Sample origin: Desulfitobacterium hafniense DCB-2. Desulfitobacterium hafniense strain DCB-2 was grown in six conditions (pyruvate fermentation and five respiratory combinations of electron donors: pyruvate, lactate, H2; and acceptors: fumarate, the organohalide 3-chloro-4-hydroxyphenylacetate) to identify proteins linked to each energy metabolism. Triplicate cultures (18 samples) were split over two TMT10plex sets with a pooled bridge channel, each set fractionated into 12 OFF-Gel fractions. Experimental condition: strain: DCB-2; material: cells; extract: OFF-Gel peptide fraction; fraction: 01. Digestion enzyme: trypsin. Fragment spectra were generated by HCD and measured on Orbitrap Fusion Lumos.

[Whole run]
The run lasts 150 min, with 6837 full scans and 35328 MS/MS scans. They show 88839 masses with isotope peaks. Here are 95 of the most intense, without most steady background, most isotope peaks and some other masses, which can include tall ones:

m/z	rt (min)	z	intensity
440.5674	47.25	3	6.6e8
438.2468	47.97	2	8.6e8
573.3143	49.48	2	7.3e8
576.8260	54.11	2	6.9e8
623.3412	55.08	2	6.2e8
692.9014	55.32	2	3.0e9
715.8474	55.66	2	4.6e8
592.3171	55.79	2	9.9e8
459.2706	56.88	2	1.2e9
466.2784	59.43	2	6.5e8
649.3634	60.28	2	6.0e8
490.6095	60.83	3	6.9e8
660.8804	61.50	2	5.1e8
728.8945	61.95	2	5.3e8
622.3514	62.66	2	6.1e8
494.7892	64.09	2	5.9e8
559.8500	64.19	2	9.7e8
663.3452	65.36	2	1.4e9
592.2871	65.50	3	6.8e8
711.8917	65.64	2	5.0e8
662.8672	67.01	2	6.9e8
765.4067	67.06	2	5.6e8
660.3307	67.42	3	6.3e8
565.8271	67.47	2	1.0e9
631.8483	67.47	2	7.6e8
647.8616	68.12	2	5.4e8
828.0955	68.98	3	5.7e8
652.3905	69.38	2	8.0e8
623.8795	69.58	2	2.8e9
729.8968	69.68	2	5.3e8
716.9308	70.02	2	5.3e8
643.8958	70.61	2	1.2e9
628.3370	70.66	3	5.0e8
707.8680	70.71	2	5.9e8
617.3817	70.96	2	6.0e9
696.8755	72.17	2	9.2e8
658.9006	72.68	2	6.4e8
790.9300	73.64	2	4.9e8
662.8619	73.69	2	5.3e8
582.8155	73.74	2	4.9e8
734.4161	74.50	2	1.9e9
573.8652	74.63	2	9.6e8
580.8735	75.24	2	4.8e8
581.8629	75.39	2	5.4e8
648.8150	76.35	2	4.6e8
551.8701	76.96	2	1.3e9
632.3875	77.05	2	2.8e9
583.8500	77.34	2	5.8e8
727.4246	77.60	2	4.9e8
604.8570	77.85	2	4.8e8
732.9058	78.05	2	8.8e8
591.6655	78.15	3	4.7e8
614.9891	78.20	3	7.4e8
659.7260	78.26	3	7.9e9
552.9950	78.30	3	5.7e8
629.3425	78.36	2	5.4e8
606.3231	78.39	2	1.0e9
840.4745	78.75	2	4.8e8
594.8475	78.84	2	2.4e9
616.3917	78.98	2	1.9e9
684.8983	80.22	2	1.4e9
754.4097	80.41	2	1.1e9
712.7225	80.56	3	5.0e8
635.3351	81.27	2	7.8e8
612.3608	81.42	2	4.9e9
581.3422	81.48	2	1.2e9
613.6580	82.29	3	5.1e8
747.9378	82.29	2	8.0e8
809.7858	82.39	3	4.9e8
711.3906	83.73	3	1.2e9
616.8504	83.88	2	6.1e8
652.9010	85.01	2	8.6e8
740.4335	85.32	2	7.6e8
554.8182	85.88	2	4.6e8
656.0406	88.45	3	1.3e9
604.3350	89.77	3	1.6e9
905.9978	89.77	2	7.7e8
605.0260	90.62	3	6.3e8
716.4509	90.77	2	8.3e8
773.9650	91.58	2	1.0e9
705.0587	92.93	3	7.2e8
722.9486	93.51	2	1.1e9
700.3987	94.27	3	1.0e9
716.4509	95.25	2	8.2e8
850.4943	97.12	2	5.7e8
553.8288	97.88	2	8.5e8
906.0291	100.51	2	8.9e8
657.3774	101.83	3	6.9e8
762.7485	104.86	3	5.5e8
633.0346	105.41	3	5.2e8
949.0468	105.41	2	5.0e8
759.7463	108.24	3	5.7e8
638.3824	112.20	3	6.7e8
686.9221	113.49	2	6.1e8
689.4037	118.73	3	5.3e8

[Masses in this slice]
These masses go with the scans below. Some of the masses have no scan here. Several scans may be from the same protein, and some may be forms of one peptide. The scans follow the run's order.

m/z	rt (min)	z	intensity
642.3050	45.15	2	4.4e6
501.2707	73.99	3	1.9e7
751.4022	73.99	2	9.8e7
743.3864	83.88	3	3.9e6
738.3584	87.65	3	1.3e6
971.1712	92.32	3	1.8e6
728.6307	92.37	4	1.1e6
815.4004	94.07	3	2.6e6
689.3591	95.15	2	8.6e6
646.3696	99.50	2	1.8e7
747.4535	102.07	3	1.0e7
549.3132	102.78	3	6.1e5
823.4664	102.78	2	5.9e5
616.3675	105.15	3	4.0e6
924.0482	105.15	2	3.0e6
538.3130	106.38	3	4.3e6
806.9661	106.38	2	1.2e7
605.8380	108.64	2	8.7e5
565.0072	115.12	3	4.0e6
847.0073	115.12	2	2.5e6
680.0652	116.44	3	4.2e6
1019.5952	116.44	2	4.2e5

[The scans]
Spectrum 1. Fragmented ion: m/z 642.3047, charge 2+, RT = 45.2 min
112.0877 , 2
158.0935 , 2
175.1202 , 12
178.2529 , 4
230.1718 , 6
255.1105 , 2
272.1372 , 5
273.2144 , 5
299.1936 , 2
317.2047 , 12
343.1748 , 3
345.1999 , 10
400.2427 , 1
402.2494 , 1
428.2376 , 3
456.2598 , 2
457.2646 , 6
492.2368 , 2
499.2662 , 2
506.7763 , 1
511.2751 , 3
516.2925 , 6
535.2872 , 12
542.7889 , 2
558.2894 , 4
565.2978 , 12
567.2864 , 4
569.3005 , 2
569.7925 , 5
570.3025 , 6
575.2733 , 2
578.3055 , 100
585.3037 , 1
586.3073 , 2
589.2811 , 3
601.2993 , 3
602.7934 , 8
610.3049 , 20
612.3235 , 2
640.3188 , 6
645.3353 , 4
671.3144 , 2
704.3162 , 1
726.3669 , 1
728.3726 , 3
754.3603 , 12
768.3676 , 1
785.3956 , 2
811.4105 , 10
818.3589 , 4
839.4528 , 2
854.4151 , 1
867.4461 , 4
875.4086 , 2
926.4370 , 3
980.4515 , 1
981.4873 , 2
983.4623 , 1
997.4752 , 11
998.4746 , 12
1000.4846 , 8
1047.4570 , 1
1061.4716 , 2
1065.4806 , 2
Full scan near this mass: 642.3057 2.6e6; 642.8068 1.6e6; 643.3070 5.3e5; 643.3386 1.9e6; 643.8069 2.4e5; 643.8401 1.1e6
Putative peptide: [TMT6plex]-DM[Oxidation]M[Oxidation]ENLNR - 90%
From: Transcriptional regulator, MarR family (Dhaf_2360, B8FTF6)
Fragment matches: 175.12 is y1; 402.25 is y3; 516.29 is y4; 645.34 is y5; 345.20 is b1; 492.24 is b2; 158.09 is y1-NH3; 272.14 is y2-NH3; 499.27 is y4-NH3; 728.37 is y6-CH4SO; 875.41 is y7-CH4SO; 428.24 is b2-CH4SO; 575.27 is b3-CH4SO; 704.32 is b4-CH4SO; 818.36 is b5-CH4SO; 317.20 is a1; 610.30 is p-CH4SO 2+; 112.09 is immonium R-NH3; 230.17 is cleaved tag

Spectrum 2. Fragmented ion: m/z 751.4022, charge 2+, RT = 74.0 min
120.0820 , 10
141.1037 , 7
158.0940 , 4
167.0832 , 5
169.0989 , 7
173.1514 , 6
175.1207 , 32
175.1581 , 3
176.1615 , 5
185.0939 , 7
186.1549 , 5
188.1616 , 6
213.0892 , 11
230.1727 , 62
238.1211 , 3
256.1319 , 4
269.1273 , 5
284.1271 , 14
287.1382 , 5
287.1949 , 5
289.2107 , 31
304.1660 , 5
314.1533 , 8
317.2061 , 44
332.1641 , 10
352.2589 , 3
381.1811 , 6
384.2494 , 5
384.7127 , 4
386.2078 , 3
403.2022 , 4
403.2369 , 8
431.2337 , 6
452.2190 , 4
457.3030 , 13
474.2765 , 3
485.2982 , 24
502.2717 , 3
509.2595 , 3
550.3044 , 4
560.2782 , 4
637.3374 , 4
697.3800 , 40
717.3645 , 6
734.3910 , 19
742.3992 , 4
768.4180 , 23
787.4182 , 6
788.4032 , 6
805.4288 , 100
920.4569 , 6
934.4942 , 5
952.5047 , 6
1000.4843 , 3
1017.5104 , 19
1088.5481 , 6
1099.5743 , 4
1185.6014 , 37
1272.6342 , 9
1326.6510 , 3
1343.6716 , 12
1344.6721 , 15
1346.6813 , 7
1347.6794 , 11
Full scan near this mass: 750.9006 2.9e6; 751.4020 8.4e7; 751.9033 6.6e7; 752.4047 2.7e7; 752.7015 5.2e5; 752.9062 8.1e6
Putative peptide: [TMT6plex]-SPAPDAPSFVER - 99%
From: Acetyl-CoA carboxylase, biotin carboxyl carrier protein (Dhaf_3508, B8FQ65)
Fragment matches: 175.12 is y1; 304.17 is y2; 403.24 is y3; 550.30 is y4; 637.34 is y5; 734.39 is y6; 805.43 is y7; 920.46 is y8; 1017.51 is y9; 509.26 is y9 2+; 1088.55 is y10; 1185.60 is y11; 317.21 is b1; 485.30 is b3; 697.38 is b5; 768.42 is b6; 952.50 is b8; 1099.57 is b9; 158.09 is y1-NH3; 287.14 is y2-NH3; 386.21 is y3-NH3; 717.36 is y6-NH3; 787.42 is y7-H2O; 788.40 is y7-NH3; 452.22 is y8-NH3 2+; 1000.48 is y9-NH3; 934.49 is b8-H2O; 289.21 is a1; 457.30 is a3; 742.40 is p-H2O 2+; 141.10 is int. PA-CO; 167.08 is int. PS-H2O; 169.10 is int. PA; 185.09 is int. PS; 213.09 is int. PD; 238.12 is int. APS-H2O; 256.13 is int. APS; 284.13 is int. APD; 314.15 is int. PSF-H2O; 332.16 is int. PSF; 381.18 is int. PAPD; 403.20 is int. APSF; 431.23 is int. PSFV; 560.28 is int. PSFVE; 120.08 is immonium F; 230.17 is cleaved tag

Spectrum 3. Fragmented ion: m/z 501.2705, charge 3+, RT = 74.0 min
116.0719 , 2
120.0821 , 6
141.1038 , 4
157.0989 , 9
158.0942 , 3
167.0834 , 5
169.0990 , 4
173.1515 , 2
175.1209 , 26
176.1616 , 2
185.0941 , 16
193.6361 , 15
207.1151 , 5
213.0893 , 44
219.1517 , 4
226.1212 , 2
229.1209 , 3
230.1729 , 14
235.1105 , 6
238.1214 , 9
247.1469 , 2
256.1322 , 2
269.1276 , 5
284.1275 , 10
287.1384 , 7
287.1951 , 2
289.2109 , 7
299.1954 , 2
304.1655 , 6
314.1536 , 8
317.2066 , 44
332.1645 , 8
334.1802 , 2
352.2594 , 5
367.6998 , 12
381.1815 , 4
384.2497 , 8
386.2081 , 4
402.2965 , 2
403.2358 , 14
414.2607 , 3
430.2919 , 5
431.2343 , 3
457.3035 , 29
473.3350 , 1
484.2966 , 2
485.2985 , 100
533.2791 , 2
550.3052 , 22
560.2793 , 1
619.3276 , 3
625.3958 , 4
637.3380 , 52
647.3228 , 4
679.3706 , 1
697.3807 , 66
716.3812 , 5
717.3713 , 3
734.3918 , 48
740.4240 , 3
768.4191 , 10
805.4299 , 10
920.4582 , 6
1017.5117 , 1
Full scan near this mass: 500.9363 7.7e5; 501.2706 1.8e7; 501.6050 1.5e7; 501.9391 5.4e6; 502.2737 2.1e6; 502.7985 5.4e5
The same neutral mass as scan 2, in a different charge state and at about the same time. Recurring here: scan 2's y2, y3, y4, y5, y6, y7, y8 and y9.
Putative peptide: [TMT6plex]-SPAPDAPSFVER - 99%
From: Acetyl-CoA carboxylase, biotin carboxyl carrier protein (Dhaf_3508, B8FQ65)
Fragment matches: 175.12 is y1; 304.17 is y2; 403.24 is y3; 550.31 is y4; 637.34 is y5; 734.39 is y6; 367.70 is y6 2+; 805.43 is y7; 920.46 is y8; 1017.51 is y9; 317.21 is b1; 414.26 is b2; 485.30 is b3; 697.38 is b5; 768.42 is b6; 158.09 is y1-NH3; 287.14 is y2-NH3; 386.21 is y3-NH3; 533.28 is y4-NH3; 619.33 is y5-H2O; 716.38 is y6-H2O; 717.37 is y6-NH3; 679.37 is b5-H2O; 289.21 is a1; 457.30 is a3; 740.42 is a6; 141.10 is int. PA-CO; 157.10 is int. PS-CO; 167.08 is int. PS-H2O; 169.10 is int. PA; 185.09 is int. PS; 207.12 is int. SF-CO; 213.09 is int. PD; 219.15 is int. FV-CO; 229.12 is int. VE; 235.11 is int. SF; 238.12 is int. APS-H2O; 247.15 is int. FV; 256.13 is int. APS; 284.13 is int. APD; 314.15 is int. PSF-H2O; 332.16 is int. PSF; 334.18 is int. SFV; 381.18 is int. PAPD; 431.23 is int. PSFV; 560.28 is int. PSFVE; 120.08 is immonium F; 230.17 is cleaved tag

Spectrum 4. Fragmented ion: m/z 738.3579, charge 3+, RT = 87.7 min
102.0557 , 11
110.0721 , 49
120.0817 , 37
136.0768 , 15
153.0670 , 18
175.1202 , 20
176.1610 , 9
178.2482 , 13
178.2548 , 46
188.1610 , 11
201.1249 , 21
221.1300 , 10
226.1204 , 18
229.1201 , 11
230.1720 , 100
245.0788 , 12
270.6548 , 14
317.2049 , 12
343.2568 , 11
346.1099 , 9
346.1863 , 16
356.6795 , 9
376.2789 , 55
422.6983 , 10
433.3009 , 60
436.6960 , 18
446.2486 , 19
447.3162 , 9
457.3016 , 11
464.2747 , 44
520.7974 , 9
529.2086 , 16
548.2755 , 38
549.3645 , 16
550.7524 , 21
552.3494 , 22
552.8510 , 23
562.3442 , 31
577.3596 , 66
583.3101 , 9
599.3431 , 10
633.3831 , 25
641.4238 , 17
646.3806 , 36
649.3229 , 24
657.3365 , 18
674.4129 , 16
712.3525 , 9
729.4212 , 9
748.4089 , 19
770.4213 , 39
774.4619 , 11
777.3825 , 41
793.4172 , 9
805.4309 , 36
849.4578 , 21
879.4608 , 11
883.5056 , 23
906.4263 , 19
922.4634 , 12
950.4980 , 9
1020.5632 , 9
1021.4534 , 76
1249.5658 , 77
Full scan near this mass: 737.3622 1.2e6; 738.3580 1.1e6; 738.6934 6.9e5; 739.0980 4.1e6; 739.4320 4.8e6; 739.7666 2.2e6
Putative peptide: [TMT6plex]-TDHEC[Carbamidomethyl]IDYAYALEEVR - 90%
From: Adenine deaminase (ade, B8FPU4)
Fragment matches: 175.12 is y1; 879.46 is y7; 950.50 is y8; 446.25 is b2; 583.31 is b3; 712.35 is b4; 356.68 is b4 2+; 436.70 is b5 2+; 550.75 is b7 2+; 102.06 is immonium E; 110.07 is immonium H; 136.08 is immonium Y; 230.17 is cleaved tag

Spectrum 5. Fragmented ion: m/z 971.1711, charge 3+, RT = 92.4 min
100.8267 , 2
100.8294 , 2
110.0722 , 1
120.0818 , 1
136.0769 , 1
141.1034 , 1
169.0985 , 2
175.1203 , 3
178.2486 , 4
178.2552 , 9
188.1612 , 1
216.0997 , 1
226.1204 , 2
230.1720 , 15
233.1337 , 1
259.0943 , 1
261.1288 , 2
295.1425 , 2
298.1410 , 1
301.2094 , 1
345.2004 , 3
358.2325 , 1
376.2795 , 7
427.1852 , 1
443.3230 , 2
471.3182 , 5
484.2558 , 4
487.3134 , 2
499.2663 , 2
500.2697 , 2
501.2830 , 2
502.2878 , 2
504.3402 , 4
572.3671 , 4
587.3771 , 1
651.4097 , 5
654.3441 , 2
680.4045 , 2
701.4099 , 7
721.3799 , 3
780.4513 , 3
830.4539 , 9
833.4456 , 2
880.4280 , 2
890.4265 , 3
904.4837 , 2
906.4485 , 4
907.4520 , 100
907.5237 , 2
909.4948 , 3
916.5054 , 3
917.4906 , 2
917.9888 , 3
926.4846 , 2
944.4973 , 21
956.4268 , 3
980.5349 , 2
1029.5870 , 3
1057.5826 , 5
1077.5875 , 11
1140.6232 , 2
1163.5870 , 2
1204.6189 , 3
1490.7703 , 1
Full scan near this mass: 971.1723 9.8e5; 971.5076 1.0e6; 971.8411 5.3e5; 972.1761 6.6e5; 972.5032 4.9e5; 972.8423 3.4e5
Putative peptide: [TMT6plex]-AGITEENIM[Oxidation]LTSNNTPAEEFQK[TMT6plex] - 99%
From: Diaminopimelate decarboxylase (lysA, B8G0D4)
Fragment matches: 376.28 is y1; 504.34 is y2; 651.41 is y3; 780.45 is y4; 909.49 is y5; 980.53 is y6; 1077.59 is y7; 301.21 is b1; 358.23 is b2; 471.32 is b3; 572.37 is b4; 701.41 is b5; 830.45 is b6; 944.50 is b7; 1057.58 is b8; 1204.62 is b9; 487.31 is y2-NH3; 926.48 is b7-H2O; 1140.62 is b9-CH4SO; 443.32 is a3; 916.51 is a7; 1029.59 is a8; 298.14 is int. PAE; 427.19 is int. PAEE; 120.08 is immonium F; 230.17 is cleaved tag

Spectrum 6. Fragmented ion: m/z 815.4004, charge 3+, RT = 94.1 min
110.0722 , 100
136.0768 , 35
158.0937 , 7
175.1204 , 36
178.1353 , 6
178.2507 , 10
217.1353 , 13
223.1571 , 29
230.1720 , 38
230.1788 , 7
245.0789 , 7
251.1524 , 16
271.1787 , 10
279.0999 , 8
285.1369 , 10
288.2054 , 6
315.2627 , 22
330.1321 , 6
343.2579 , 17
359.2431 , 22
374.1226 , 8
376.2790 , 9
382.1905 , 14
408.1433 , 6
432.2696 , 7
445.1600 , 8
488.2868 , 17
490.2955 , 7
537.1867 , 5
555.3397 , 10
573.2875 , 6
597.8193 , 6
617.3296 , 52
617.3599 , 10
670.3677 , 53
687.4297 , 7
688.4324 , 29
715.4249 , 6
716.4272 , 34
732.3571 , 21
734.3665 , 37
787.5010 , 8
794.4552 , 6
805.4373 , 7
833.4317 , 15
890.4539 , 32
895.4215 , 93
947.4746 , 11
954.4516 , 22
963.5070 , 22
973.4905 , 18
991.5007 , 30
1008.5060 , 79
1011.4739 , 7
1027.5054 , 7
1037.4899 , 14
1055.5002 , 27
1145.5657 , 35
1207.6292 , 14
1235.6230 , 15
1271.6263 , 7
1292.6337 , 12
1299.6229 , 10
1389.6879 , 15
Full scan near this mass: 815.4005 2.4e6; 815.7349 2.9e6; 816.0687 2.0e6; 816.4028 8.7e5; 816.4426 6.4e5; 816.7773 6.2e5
Putative peptide: [TMT6plex]-IM[Oxidation]EDYGTPFHIYDEEAIR - 99%
From: Diaminopimelate decarboxylase (lysA, B8G0D4)
Fragment matches: 175.12 is y1; 288.21 is y2; 359.24 is y3; 488.29 is y4; 617.33 is y5; 732.36 is y6; 895.42 is y7; 1008.51 is y8; 1145.57 is y9; 573.29 is y9 2+; 1292.63 is y10; 1389.69 is y11; 343.26 is b1; 490.30 is b2; 734.37 is b4; 954.45 is b6; 1055.50 is b7; 1299.62 is b9; 158.09 is y1-NH3; 271.18 is y2-NH3; 555.34 is b3-CH4SO; 670.37 is b4-CH4SO; 833.43 is b5-CH4SO; 890.45 is b6-CH4SO; 991.50 is b7-CH4SO; 1037.49 is b7-H2O; 1235.62 is b9-CH4SO; 315.26 is a1; 1027.51 is a7; 1271.63 is a9; 223.16 is int. HI-CO; 245.08 is int. ED; 251.15 is int. HI; 279.10 is int. DY; 285.14 is int. FH; 330.13 is int. EEA; 374.12 is int. DEE; 382.19 is int. PFH; 408.14 is int. EDY; 445.16 is int. DEEA; 537.19 is int. YDEE; 110.07 is immonium H; 136.08 is immonium Y; 230.17 is cleaved tag

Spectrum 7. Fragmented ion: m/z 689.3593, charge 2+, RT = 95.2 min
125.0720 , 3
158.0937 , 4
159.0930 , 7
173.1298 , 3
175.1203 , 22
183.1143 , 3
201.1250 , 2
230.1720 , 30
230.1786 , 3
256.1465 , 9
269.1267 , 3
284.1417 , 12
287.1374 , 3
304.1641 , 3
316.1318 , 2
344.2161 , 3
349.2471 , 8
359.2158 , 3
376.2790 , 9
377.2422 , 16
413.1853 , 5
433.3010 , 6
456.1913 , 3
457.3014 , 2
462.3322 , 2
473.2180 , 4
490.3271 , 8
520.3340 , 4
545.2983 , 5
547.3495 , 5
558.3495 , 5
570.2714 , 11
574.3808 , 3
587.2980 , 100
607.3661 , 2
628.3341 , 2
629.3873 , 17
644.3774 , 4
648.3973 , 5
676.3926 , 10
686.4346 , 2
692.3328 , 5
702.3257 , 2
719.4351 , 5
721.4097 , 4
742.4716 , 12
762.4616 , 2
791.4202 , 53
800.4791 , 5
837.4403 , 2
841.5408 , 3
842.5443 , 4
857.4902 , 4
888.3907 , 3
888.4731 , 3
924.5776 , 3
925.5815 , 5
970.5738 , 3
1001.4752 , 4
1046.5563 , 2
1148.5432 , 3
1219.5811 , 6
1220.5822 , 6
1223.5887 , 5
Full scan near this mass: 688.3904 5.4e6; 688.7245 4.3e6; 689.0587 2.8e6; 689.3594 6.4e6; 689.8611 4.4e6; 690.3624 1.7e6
Putative peptide: [TMT6plex]-FLGEDPWER - 99%
From: Acetyl-CoA carboxylase, biotin carboxyl carrier protein (Dhaf_3508, B8FQ65)
Fragment matches: 175.12 is y1; 304.16 is y2; 587.30 is y4; 702.33 is y5; 888.39 is y7; 1001.48 is y8; 377.24 is b1; 490.33 is b2; 547.35 is b3; 676.39 is b4; 791.42 is b5; 888.47 is b6; 158.09 is y1-NH3; 287.14 is y2-NH3; 473.22 is y3-NH3; 570.27 is y4-NH3; 349.25 is a1; 462.33 is a2; 648.40 is a4; 256.15 is int. PW-CO; 284.14 is int. PW; 316.13 is int. WE; 413.19 is int. PWE; 159.09 is immonium W; 230.17 is cleaved tag
Probably co-isolated: [TMT6plex]-EWM[Oxidation]M[Oxidation]EQINVVEQLR, charge 3, m/z 689.35; its peaks: 545.30 is b2; 644.38 is y5; 692.33 is b3; 857.49 is y7; 970.57 is y8

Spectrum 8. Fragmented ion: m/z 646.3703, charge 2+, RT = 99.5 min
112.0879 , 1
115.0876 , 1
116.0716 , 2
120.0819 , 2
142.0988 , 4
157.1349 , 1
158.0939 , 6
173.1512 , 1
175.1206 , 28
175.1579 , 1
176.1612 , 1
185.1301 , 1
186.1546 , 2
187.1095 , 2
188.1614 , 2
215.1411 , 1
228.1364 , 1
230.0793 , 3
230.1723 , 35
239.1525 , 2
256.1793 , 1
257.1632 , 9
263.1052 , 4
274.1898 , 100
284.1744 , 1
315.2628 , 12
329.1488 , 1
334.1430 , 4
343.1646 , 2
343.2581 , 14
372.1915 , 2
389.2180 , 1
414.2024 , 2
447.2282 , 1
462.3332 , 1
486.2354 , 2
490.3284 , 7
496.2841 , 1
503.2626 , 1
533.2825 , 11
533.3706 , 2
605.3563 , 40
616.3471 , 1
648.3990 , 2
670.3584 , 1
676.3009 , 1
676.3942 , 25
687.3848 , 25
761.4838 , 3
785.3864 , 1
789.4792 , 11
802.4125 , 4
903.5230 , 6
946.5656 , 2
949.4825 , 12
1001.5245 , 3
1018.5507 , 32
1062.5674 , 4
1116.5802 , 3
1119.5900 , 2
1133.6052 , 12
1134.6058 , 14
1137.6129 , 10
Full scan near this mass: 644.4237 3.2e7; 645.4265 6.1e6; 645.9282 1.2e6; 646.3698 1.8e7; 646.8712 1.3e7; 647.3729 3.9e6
Putative peptide: [TMT6plex]-IFDALNDVR - 99%
From: Acetyl-CoA carboxylase, biotin carboxyl carrier protein (Dhaf_3508, B8FQ65)
Fragment matches: 175.12 is y1; 274.19 is y2; 389.22 is y3; 503.26 is y4; 616.35 is y5; 687.38 is y6; 802.41 is y7; 949.48 is y8; 343.26 is b1; 490.33 is b2; 605.36 is b3; 676.39 is b4; 789.48 is b5; 903.52 is b6; 1018.55 is b7; 158.09 is y1-NH3; 256.18 is y2-H2O; 257.16 is y2-NH3; 372.19 is y3-NH3; 486.24 is y4-NH3; 670.36 is y6-NH3; 785.39 is y7-NH3; 1001.52 is b7-NH3; 315.26 is a1; 462.33 is a2; 648.40 is a4; 761.48 is a5; 157.13 is int. AL-CO; 185.13 is int. AL; 228.14 is int. LN; 230.08 is int. ND; 263.11 is int. FD; 329.15 is int. NDV; 334.14 is int. FDA; 343.16 is int. LND; 414.20 is int. DALN; 447.23 is int. FDAL; 112.09 is immonium R-NH3; 120.08 is immonium F; 230.17 is cleaved tag

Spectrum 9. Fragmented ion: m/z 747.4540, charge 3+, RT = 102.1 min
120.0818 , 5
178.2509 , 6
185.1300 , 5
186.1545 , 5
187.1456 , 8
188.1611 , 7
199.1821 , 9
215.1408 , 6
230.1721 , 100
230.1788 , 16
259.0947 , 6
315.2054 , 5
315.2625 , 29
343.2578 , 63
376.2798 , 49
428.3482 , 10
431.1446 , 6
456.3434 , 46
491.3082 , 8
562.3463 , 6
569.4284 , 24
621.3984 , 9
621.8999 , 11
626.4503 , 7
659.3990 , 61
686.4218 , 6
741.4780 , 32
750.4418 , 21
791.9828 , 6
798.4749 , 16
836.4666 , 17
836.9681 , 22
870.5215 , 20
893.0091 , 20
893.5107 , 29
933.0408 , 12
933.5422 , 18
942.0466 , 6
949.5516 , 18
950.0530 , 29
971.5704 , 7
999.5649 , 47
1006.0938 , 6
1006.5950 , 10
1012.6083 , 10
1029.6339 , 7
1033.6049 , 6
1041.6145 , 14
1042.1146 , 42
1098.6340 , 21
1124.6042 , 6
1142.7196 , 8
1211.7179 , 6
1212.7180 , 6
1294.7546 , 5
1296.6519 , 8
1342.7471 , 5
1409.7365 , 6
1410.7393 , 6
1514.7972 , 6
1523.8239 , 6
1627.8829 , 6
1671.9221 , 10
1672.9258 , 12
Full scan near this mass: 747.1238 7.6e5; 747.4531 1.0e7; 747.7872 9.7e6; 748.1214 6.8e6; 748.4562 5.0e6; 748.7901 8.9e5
Putative peptide: [TMT6plex]-LIIGDEEVLTIRPADK[TMT6plex] - 99%
From: Acetyl-CoA carboxylase, biotin carboxyl carrier protein (Dhaf_3508, B8FQ65)
Fragment matches: 376.28 is y1; 491.31 is y2; 562.35 is y3; 659.40 is y4; 1029.63 is y7; 1142.72 is y8; 621.40 is y9 2+; 750.44 is y11 2+; 1671.92 is y13; 836.47 is y13 2+; 893.01 is y14 2+; 949.55 is y15 2+; 343.26 is b1; 456.34 is b2; 569.43 is b3; 626.45 is b4; 741.48 is b5; 870.52 is b6; 999.56 is b7; 1098.63 is b8; 1211.72 is b9; 933.04 is b15 2+; 798.47 is y5-NH3; 1012.61 is y7-NH3; 1294.75 is b10-H2O; 315.26 is a1; 428.35 is a2; 971.57 is a7; 187.15 is int. LT-CO; 215.14 is int. LT; 259.09 is int. EE; 431.14 is int. GDEE; 230.17 is cleaved tag; 621.90 is y9 2+ isotope; 836.97 is y13 2+ isotope; 893.51 is y14 2+ isotope; 933.54 is b15 2+ isotope; 950.05 is y15 2+ isotope; 1212.72 is b9 isotope; 1672.93 is y13 isotope

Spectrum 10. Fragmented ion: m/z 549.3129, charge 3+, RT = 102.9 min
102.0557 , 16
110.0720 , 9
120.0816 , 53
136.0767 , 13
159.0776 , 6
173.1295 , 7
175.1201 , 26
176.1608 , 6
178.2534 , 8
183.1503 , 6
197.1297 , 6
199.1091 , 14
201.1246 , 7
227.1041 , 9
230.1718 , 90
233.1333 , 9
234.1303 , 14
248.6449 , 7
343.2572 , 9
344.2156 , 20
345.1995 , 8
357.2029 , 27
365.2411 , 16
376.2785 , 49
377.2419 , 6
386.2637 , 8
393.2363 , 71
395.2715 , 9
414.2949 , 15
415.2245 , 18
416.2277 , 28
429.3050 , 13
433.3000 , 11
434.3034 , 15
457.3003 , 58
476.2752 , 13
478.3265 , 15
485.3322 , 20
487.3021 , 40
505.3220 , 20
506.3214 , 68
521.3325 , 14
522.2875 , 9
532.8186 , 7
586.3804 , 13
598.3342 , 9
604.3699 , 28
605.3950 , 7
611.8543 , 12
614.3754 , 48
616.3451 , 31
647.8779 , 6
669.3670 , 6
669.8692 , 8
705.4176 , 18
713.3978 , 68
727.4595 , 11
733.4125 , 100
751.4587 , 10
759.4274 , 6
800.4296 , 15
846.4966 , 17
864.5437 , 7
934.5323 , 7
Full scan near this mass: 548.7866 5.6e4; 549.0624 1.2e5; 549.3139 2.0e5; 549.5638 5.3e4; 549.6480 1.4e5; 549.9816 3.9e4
Putative peptide: [TMT6plex]-NIFELSPEGALAR - 99%
From: PAS modulated sigma54 specific transcriptional regulator, Fis family (Dhaf_2971, B8FYS1)
Fragment matches: 175.12 is y1; 487.30 is y5; 616.35 is y6; 713.40 is y7; 357.20 is y7 2+; 800.43 is y8; 344.22 is b1; 457.30 is b2; 604.37 is b3; 733.41 is b4; 846.50 is b5; 598.33 is y6-H2O; 429.31 is a2; 705.42 is a4; 102.06 is immonium E; 120.08 is immonium F; 230.17 is cleaved tag

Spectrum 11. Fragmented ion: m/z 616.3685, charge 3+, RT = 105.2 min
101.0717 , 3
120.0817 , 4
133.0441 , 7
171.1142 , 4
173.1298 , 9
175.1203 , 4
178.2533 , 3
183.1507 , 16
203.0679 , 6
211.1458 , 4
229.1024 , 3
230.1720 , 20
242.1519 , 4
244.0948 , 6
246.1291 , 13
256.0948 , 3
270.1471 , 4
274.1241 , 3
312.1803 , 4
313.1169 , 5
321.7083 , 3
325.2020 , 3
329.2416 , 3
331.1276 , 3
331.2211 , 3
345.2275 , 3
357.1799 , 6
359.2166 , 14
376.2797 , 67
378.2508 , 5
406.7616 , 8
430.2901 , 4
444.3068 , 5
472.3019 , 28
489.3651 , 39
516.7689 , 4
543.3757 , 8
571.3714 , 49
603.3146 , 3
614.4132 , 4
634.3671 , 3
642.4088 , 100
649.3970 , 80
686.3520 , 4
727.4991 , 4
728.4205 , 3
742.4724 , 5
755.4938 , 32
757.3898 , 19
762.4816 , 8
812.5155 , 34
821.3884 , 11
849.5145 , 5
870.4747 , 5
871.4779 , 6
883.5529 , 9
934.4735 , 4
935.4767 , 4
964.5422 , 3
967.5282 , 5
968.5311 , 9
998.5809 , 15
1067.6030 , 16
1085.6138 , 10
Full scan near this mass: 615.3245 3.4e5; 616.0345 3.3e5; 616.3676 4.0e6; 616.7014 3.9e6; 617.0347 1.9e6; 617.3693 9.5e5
Putative peptide: [TMT6plex]-ELVALGADSIC[Carbamidomethyl]IK[TMT6plex] - 99%
From: Acetyl-CoA carboxylase, biotin carboxyl carrier protein (Dhaf_3508, B8FQ65)
Fragment matches: 376.28 is y1; 489.37 is y2; 649.40 is y3; 325.20 is y3 2+; 762.48 is y4; 849.51 is y5; 964.54 is y6; 359.22 is b1; 472.30 is b2; 571.37 is b3; 642.41 is b4; 755.49 is b5; 812.52 is b6; 883.55 is b7; 998.58 is b8; 1085.61 is b9; 1067.60 is b9-H2O; 331.22 is a1; 444.31 is a2; 543.38 is a3; 614.41 is a4; 727.50 is a5; 171.11 is int. VA; 203.07 is int. DS; 242.15 is int. ALG; 244.09 is int. GAD; 246.13 is int. IC[Carbamidomethyl]-CO; 274.12 is int. IC[Carbamidomethyl]; 331.13 is int. GADS; 357.18 is int. LGAD; 133.04 is immonium C(cam); 230.17 is cleaved tag

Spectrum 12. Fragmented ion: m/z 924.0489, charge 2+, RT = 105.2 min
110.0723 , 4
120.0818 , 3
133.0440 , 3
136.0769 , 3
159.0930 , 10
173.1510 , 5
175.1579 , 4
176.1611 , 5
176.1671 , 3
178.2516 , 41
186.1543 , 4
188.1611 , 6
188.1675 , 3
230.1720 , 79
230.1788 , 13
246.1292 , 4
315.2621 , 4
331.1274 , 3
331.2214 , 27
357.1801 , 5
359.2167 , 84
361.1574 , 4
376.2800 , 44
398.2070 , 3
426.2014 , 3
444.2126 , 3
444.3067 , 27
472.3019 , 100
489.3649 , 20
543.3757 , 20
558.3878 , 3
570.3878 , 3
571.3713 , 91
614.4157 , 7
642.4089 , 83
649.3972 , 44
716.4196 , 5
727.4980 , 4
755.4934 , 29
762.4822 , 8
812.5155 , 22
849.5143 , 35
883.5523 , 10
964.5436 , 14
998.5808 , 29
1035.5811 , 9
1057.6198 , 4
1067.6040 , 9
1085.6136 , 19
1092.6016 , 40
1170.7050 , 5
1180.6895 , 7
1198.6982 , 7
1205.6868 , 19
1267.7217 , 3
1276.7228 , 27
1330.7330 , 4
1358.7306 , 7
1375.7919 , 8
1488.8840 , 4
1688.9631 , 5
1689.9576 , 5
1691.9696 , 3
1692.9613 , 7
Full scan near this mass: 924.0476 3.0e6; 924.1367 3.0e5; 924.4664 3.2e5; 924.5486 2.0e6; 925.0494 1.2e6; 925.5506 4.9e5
Same neutral mass as scan 11, at another charge and at about the same time. Shared peaks include scan 11's b8, b9, y1, y2, y3, y4, y5 and y6.
Putative peptide: [TMT6plex]-ELVALGADSIC[Carbamidomethyl]IK[TMT6plex] - 99%
From: Acetyl-CoA carboxylase, biotin carboxyl carrier protein (Dhaf_3508, B8FQ65)
Fragment matches: 376.28 is y1; 489.36 is y2; 649.40 is y3; 762.48 is y4; 849.51 is y5; 964.54 is y6; 1035.58 is y7; 1092.60 is y8; 1205.69 is y9; 1276.72 is y10; 1375.79 is y11; 1488.88 is y12; 359.22 is b1; 472.30 is b2; 571.37 is b3; 642.41 is b4; 755.49 is b5; 812.52 is b6; 883.55 is b7; 998.58 is b8; 1085.61 is b9; 1198.70 is b10; 1358.73 is b11; 1067.60 is b9-H2O; 1180.69 is b10-H2O; 331.22 is a1; 444.31 is a2; 543.38 is a3; 614.42 is a4; 727.50 is a5; 1057.62 is a9; 1170.71 is a10; 1330.73 is a11; 331.13 is int. GADS; 357.18 is int. LGAD; 361.16 is int. SIC[Carbamidomethyl]; 133.04 is immonium C(cam); 230.17 is cleaved tag

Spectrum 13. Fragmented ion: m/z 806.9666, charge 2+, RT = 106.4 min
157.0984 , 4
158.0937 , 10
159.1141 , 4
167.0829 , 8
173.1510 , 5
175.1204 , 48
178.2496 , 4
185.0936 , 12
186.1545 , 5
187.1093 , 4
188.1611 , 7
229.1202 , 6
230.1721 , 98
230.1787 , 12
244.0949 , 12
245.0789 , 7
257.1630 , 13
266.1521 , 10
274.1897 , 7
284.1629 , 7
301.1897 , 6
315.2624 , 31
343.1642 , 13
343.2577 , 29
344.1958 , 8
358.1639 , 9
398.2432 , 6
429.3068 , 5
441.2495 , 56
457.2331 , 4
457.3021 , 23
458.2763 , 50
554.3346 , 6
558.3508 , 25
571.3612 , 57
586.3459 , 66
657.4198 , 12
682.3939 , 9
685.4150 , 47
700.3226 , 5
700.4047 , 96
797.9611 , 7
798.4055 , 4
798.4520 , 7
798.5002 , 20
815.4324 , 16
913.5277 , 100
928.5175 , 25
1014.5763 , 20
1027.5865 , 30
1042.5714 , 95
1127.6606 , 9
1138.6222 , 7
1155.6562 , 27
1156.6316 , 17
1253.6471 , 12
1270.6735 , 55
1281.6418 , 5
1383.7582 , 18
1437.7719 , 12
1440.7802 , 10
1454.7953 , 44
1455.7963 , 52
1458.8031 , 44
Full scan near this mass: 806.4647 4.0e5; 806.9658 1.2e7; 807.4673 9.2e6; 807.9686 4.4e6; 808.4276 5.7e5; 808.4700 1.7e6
Putative peptide: [TMT6plex]-INEVLDEIPSVR - 99%
From: Acetyl-CoA carboxylase, biotin carboxyl carrier protein (Dhaf_3508, B8FQ65)
Fragment matches: 175.12 is y1; 274.19 is y2; 458.28 is y4; 571.36 is y5; 700.40 is y6; 815.43 is y7; 928.52 is y8; 1027.59 is y9; 1156.63 is y10; 1270.67 is y11; 343.26 is b1; 457.30 is b2; 586.35 is b3; 685.42 is b4; 798.50 is b5; 913.53 is b6; 1042.57 is b7; 1155.66 is b8; 158.09 is y1-NH3; 257.16 is y2-NH3; 344.20 is y3-NH3; 441.25 is y4-NH3; 554.33 is y5-NH3; 682.39 is y6-H2O; 798.41 is y7-NH3; 1253.65 is y11-NH3; 1138.62 is b8-NH3; 315.26 is a1; 429.31 is a2; 558.35 is a3; 657.42 is a4; 1014.58 is a7; 1127.66 is a8; 797.96 is p-H2O 2+; 798.45 is p-NH3 2+; 157.10 is int. PS-CO; 159.11 is int. SV-CO; 167.08 is int. PS-H2O; 185.09 is int. PS; 187.11 is int. SV; 229.12 is int. EV; 244.09 is int. NE; 245.08 is int. DE; 266.15 is int. PSV-H2O; 284.16 is int. PSV; 343.16 is int. NEV; 358.16 is int. LDE; 457.23 is int. EVLD; 230.17 is cleaved tag

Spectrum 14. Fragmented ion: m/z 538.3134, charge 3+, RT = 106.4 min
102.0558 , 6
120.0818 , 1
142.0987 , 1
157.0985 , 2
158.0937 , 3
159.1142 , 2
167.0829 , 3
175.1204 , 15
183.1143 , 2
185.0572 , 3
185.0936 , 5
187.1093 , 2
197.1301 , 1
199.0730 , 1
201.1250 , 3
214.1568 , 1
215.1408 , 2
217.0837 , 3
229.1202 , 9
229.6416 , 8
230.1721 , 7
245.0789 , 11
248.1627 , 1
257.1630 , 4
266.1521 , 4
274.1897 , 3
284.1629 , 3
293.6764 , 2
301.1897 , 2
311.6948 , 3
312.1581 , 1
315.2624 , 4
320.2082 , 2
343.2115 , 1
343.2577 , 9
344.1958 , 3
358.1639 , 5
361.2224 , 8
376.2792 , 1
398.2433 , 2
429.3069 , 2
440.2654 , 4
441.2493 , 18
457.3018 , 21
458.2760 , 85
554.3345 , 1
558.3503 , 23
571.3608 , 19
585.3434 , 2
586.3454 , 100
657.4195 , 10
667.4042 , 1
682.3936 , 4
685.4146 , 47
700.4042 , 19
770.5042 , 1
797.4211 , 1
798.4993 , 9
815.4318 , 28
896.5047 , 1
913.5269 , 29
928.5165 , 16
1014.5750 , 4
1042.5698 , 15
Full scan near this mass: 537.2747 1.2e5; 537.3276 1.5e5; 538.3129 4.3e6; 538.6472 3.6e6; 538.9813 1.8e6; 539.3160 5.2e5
The same neutral mass as scan 13, in a different charge state and at about the same time. The peaks in common include scan 13's b7, y1, y2, y4, y5, y6, y7 and y8.
Putative peptide: [TMT6plex]-INEVLDEIPSVR - 99%
From: Acetyl-CoA carboxylase, biotin carboxyl carrier protein (Dhaf_3508, B8FQ65)
Fragment matches: 175.12 is y1; 274.19 is y2; 361.22 is y3; 458.28 is y4; 229.64 is y4 2+; 571.36 is y5; 700.40 is y6; 815.43 is y7; 928.52 is y8; 343.26 is b1; 457.30 is b2; 586.35 is b3; 685.41 is b4; 798.50 is b5; 913.53 is b6; 1042.57 is b7; 158.09 is y1-NH3; 257.16 is y2-NH3; 343.21 is y3-H2O; 344.20 is y3-NH3; 440.27 is y4-H2O; 441.25 is y4-NH3; 554.33 is y5-NH3; 682.39 is y6-H2O; 797.42 is y7-H2O; 667.40 is b4-H2O; 896.50 is b6-NH3; 315.26 is a1; 429.31 is a2; 558.35 is a3; 657.42 is a4; 770.50 is a5; 1014.58 is a7; 157.10 is int. PS-CO; 159.11 is int. SV-CO; 167.08 is int. PS-H2O; 185.09 is int. PS; 187.11 is int. SV; 201.13 is int. EV-CO; 217.08 is int. DE-CO; 229.12 is int. EV; 245.08 is int. DE; 266.15 is int. PSV-H2O; 284.16 is int. PSV; 358.16 is int. LDE; 102.06 is immonium E; 230.17 is cleaved tag

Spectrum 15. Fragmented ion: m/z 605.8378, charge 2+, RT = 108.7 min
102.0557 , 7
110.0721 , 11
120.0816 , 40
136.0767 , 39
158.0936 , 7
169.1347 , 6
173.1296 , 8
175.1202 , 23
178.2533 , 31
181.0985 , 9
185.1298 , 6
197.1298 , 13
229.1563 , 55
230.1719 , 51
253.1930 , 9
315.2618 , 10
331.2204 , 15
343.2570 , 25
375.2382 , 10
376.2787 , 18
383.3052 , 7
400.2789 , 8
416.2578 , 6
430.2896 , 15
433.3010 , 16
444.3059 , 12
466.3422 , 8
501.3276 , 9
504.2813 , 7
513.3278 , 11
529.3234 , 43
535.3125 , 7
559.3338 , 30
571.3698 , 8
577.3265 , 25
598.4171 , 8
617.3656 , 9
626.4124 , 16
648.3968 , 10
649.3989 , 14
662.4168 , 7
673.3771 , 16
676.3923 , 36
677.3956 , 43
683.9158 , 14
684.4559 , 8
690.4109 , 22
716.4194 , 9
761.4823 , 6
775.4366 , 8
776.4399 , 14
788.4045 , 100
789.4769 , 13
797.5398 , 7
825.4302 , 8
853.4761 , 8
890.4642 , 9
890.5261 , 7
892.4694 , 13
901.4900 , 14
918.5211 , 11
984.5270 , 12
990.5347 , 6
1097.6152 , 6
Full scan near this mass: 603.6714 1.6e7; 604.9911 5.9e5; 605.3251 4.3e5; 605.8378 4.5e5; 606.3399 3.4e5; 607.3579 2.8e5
Putative peptide: [TMT6plex]-LSM[Oxidation]LYEPL - 99%
From: Peptidase C39-like domain-containing protein (Dhaf_4029, B8FT23)
Fragment matches: 229.16 is y2; 343.26 is b1; 430.29 is b2; 577.33 is b3; 690.41 is b4; 853.48 is b5; 513.33 is b3-CH4SO; 626.41 is b4-CH4SO; 789.48 is b5-CH4SO; 918.52 is b6-CH4SO; 315.26 is a1; 662.42 is a4; 102.06 is immonium E; 136.08 is immonium Y; 230.17 is cleaved tag

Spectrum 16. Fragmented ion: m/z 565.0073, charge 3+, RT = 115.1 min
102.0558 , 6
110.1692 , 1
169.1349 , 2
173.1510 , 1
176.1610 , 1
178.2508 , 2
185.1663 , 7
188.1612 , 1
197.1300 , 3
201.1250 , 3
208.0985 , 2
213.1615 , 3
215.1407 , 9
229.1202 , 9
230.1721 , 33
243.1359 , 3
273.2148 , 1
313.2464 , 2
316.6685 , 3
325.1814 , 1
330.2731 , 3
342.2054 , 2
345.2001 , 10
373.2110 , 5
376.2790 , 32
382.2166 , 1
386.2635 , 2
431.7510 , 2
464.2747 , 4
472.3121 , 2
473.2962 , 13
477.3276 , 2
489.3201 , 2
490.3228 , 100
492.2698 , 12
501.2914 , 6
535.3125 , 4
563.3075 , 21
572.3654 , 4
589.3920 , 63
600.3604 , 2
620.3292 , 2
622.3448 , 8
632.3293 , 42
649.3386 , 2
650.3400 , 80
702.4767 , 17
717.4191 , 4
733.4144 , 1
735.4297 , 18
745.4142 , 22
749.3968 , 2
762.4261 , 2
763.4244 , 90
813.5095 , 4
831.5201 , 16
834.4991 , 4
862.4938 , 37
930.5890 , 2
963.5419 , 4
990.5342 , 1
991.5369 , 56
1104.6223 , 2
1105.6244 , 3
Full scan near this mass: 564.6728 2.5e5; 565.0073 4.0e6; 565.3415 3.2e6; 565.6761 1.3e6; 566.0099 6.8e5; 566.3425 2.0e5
Putative peptide: [TMT6plex]-DFASLVEIVNK[TMT6plex] - 99%
From: PAS modulated sigma54 specific transcriptional regulator, Fis family (Dhaf_2971, B8FYS1)
Fragment matches: 376.28 is y1; 490.32 is y2; 589.39 is y3; 702.48 is y4; 831.52 is y5; 930.59 is y6; 345.20 is b1; 492.27 is b2; 563.31 is b3; 650.34 is b4; 763.42 is b5; 862.49 is b6; 991.54 is b7; 1104.62 is b8; 472.31 is y2-H2O; 473.30 is y2-NH3; 572.37 is y3-NH3; 813.51 is y5-H2O; 632.33 is b4-H2O; 745.41 is b5-H2O; 464.27 is a2; 535.31 is a3; 622.34 is a4; 735.43 is a5; 834.50 is a6; 963.54 is a7; 185.17 is int. LV-CO; 201.13 is int. SL; 213.16 is int. LV; 215.14 is int. EI-CO; 229.12 is int. VE; 243.14 is int. EI; 342.21 is int. LVE; 102.06 is immonium E; 230.17 is cleaved tag; 1105.62 is b8 isotope

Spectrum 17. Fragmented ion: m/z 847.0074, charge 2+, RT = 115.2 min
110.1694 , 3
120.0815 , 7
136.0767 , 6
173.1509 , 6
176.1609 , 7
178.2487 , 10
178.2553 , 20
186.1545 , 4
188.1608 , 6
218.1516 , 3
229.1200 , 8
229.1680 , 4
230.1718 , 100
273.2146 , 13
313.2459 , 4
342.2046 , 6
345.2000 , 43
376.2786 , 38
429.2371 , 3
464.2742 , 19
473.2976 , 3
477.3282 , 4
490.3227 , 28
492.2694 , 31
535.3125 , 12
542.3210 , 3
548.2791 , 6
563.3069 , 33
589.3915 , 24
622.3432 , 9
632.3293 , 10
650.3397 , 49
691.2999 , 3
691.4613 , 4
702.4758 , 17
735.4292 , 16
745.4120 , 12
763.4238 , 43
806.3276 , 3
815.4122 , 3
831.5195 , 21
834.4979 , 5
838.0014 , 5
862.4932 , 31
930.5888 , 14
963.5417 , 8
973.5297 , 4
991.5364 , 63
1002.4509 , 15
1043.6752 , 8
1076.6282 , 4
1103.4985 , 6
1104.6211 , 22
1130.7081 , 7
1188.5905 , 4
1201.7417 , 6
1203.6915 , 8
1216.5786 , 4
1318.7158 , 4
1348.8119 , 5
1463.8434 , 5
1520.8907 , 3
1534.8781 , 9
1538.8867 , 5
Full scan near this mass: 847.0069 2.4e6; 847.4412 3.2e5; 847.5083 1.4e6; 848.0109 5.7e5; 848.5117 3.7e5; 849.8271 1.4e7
The same neutral mass as scan 16, in a different charge state and at about the same time. Recurring here: that scan's b7, b8, y1, y2, y3, y4, y5 and y6.
Putative peptide: [TMT6plex]-DFASLVEIVNK[TMT6plex] - 99%
From: PAS modulated sigma54 specific transcriptional regulator, Fis family (Dhaf_2971, B8FYS1)
Fragment matches: 376.28 is y1; 490.32 is y2; 589.39 is y3; 702.48 is y4; 831.52 is y5; 930.59 is y6; 1043.68 is y7; 1130.71 is y8; 1201.74 is y9; 1348.81 is y10; 345.20 is b1; 492.27 is b2; 563.31 is b3; 650.34 is b4; 763.42 is b5; 862.49 is b6; 991.54 is b7; 1104.62 is b8; 1203.69 is b9; 473.30 is y2-NH3; 632.33 is b4-H2O; 745.41 is b5-H2O; 973.53 is b7-H2O; 464.27 is a2; 535.31 is a3; 622.34 is a4; 735.43 is a5; 834.50 is a6; 963.54 is a7; 1076.63 is a8; 838.00 is p-H2O 2+; 229.12 is int. VE; 342.20 is int. LVE; 429.24 is int. SLVE; 120.08 is immonium F; 230.17 is cleaved tag

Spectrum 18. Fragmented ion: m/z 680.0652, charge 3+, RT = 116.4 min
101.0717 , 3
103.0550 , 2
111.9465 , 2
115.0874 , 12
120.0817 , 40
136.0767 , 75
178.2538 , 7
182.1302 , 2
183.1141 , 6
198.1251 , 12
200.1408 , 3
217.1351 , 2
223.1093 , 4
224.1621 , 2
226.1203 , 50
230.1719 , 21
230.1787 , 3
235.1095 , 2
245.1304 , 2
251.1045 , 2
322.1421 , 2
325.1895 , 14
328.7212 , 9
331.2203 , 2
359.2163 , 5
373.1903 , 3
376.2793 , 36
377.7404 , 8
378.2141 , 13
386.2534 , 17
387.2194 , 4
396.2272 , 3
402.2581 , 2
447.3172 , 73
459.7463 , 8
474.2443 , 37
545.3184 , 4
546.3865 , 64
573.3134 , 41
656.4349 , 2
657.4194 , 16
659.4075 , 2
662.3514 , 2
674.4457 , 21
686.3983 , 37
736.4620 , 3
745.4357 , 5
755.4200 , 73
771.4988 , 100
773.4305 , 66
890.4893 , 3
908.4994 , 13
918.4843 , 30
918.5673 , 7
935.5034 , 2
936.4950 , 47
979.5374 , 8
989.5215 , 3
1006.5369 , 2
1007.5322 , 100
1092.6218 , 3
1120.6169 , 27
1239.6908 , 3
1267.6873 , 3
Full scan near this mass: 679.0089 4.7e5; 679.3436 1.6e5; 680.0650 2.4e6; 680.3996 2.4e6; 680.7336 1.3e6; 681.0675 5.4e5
Putative peptide: [TMT6plex]-EDVLSYALFPQVAK[TMT6plex] - 99%
From: Acetyl-CoA carboxylase, biotin carboxyl carrier protein (Dhaf_3508, B8FQ65)
Fragment matches: 376.28 is y1; 447.32 is y2; 224.16 is y2 2+; 546.39 is y3; 674.45 is y4; 771.50 is y5; 386.25 is y5 2+; 918.57 is y6; 359.22 is b1; 474.24 is b2; 573.31 is b3; 686.40 is b4; 773.43 is b5; 936.50 is b6; 1007.53 is b7; 1120.62 is b8; 1267.69 is b9; 656.43 is y4-H2O; 657.42 is y4-NH3; 377.74 is y5-NH3 2+; 755.42 is b5-H2O; 918.48 is b6-H2O; 989.52 is b7-H2O; 331.22 is a1; 545.32 is a3; 745.44 is a5; 908.50 is a6; 979.54 is a7; 1092.62 is a8; 1239.69 is a9; 198.13 is int. PQ-CO; 217.14 is int. FP-CO; 223.11 is int. SY-CO; 226.12 is int. PQ; 235.11 is int. YA; 245.13 is int. FP; 251.10 is int. SY; 322.14 is int. SYA; 325.19 is int. PQV; 373.19 is int. FPQ; 396.23 is int. PQVA; 101.07 is immonium Q; 120.08 is immonium F; 136.08 is immonium Y; 230.17 is cleaved tag

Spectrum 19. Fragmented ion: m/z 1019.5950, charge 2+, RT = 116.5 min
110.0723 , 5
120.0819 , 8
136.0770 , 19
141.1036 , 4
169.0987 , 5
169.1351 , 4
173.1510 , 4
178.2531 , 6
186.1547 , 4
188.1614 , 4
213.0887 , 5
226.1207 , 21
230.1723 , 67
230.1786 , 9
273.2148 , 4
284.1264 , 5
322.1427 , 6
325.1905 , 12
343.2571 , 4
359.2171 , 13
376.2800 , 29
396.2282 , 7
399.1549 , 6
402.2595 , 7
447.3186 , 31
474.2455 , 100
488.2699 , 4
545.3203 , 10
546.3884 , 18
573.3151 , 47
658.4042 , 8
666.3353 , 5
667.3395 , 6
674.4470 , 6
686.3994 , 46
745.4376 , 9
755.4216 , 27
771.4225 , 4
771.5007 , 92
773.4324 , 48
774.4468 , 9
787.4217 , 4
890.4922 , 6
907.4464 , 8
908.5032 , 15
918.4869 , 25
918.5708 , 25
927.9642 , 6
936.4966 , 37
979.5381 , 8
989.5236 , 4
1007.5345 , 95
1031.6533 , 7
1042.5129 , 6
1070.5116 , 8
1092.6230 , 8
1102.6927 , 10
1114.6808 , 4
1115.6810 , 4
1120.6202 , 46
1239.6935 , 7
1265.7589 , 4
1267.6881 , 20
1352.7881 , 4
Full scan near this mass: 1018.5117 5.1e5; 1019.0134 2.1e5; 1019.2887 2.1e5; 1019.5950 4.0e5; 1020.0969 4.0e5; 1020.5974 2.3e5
Same neutral mass as scan 18, in a different charge state and at about the same time. The peaks in common include scan 18's b8, b9, y1, y2, y3, y4, y5 and y6.
Putative peptide: [TMT6plex]-EDVLSYALFPQVAK[TMT6plex] - 99%
From: Acetyl-CoA carboxylase, biotin carboxyl carrier protein (Dhaf_3508, B8FQ65)
Fragment matches: 376.28 is y1; 447.32 is y2; 546.39 is y3; 674.45 is y4; 771.50 is y5; 918.57 is y6; 1031.65 is y7; 1102.69 is y8; 1265.76 is y9; 1352.79 is y10; 359.22 is b1; 474.25 is b2; 573.32 is b3; 686.40 is b4; 773.43 is b5; 936.50 is b6; 1007.53 is b7; 1120.62 is b8; 1267.69 is b9; 755.42 is b5-H2O; 918.49 is b6-H2O; 989.52 is b7-H2O; 545.32 is a3; 658.40 is a4; 745.44 is a5; 908.50 is a6; 979.54 is a7; 1092.62 is a8; 1239.69 is a9; 226.12 is int. PQ; 322.14 is int. SYA; 325.19 is int. PQV; 396.23 is int. PQVA; 120.08 is immonium F; 136.08 is immonium Y; 230.17 is cleaved tag

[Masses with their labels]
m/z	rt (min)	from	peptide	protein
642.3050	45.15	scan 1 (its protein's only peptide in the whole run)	[TMT6plex]-DM[Oxidation]M[Oxidation]ENLNR	Transcriptional regulator, MarR family (B8FTF6) (rests on one peptide)
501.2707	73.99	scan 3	[TMT6plex]-SPAPDAPSFVER	Acetyl-CoA carboxylase, biotin carboxyl carrier protein (B8FQ65)
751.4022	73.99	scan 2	[TMT6plex]-SPAPDAPSFVER	Acetyl-CoA carboxylase, biotin carboxyl carrier protein (B8FQ65)
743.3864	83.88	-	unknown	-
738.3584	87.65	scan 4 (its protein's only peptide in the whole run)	[TMT6plex]-TDHEC[Carbamidomethyl]IDYAYALEEVR	ade (rests on one peptide)
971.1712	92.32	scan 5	[TMT6plex]-AGITEENIM[Oxidation]LTSNNTPAEEFQK[TMT6plex]	lysA
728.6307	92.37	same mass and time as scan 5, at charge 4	[TMT6plex]-AGITEENIM[Oxidation]LTSNNTPAEEFQK[TMT6plex]	lysA
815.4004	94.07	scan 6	[TMT6plex]-IM[Oxidation]EDYGTPFHIYDEEAIR	lysA
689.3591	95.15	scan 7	[TMT6plex]-FLGEDPWER	Acetyl-CoA carboxylase, biotin carboxyl carrier protein (B8FQ65)
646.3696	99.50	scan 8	[TMT6plex]-IFDALNDVR	Acetyl-CoA carboxylase, biotin carboxyl carrier protein (B8FQ65)
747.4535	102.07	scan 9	[TMT6plex]-LIIGDEEVLTIRPADK[TMT6plex]	Acetyl-CoA carboxylase, biotin carboxyl carrier protein (B8FQ65)
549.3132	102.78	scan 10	[TMT6plex]-NIFELSPEGALAR	PAS modulated sigma54 specific transcriptional regulator, Fis family (B8FYS1)
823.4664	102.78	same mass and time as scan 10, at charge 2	[TMT6plex]-NIFELSPEGALAR	PAS modulated sigma54 specific transcriptional regulator, Fis family (B8FYS1)
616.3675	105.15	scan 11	[TMT6plex]-ELVALGADSIC[Carbamidomethyl]IK[TMT6plex]	Acetyl-CoA carboxylase, biotin carboxyl carrier protein (B8FQ65)
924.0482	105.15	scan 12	[TMT6plex]-ELVALGADSIC[Carbamidomethyl]IK[TMT6plex]	Acetyl-CoA carboxylase, biotin carboxyl carrier protein (B8FQ65)
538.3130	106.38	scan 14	[TMT6plex]-INEVLDEIPSVR	Acetyl-CoA carboxylase, biotin carboxyl carrier protein (B8FQ65)
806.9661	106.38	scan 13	[TMT6plex]-INEVLDEIPSVR	Acetyl-CoA carboxylase, biotin carboxyl carrier protein (B8FQ65)
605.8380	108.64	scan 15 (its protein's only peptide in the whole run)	[TMT6plex]-LSM[Oxidation]LYEPL	Peptidase C39-like domain-containing protein (B8FT23) (rests on one peptide)
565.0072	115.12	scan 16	[TMT6plex]-DFASLVEIVNK[TMT6plex]	PAS modulated sigma54 specific transcriptional regulator, Fis family (B8FYS1)
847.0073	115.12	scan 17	[TMT6plex]-DFASLVEIVNK[TMT6plex]	PAS modulated sigma54 specific transcriptional regulator, Fis family (B8FYS1)
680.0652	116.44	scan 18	[TMT6plex]-EDVLSYALFPQVAK[TMT6plex]	Acetyl-CoA carboxylase, biotin carboxyl carrier protein (B8FQ65)
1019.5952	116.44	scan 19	[TMT6plex]-EDVLSYALFPQVAK[TMT6plex]	Acetyl-CoA carboxylase, biotin carboxyl carrier protein (B8FQ65)

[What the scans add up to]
- Scans 2, 3, 7, 8, 9, 11, 12, 13, 14, 18 and 19: 7 peptides of Acetyl-CoA carboxylase, biotin carboxyl carrier protein (Dhaf_3508, B8FQ65). These scans cover residues 57-65, 115-123, 162-174, 317-328, 387-402, 422-435 and 559-570 of its 621 residues.
- Scans 5 and 6: 2 peptides of Diaminopimelate decarboxylase (lysA, B8G0D4). These scans cover residues 16-33 and 88-109 of its 416 residues.
- Scans 10, 16 and 17: 2 peptides of PAS modulated sigma54 specific transcriptional regulator, Fis family (Dhaf_2971, B8FYS1). These scans cover residues 62-74 and 396-406 of its 465 residues.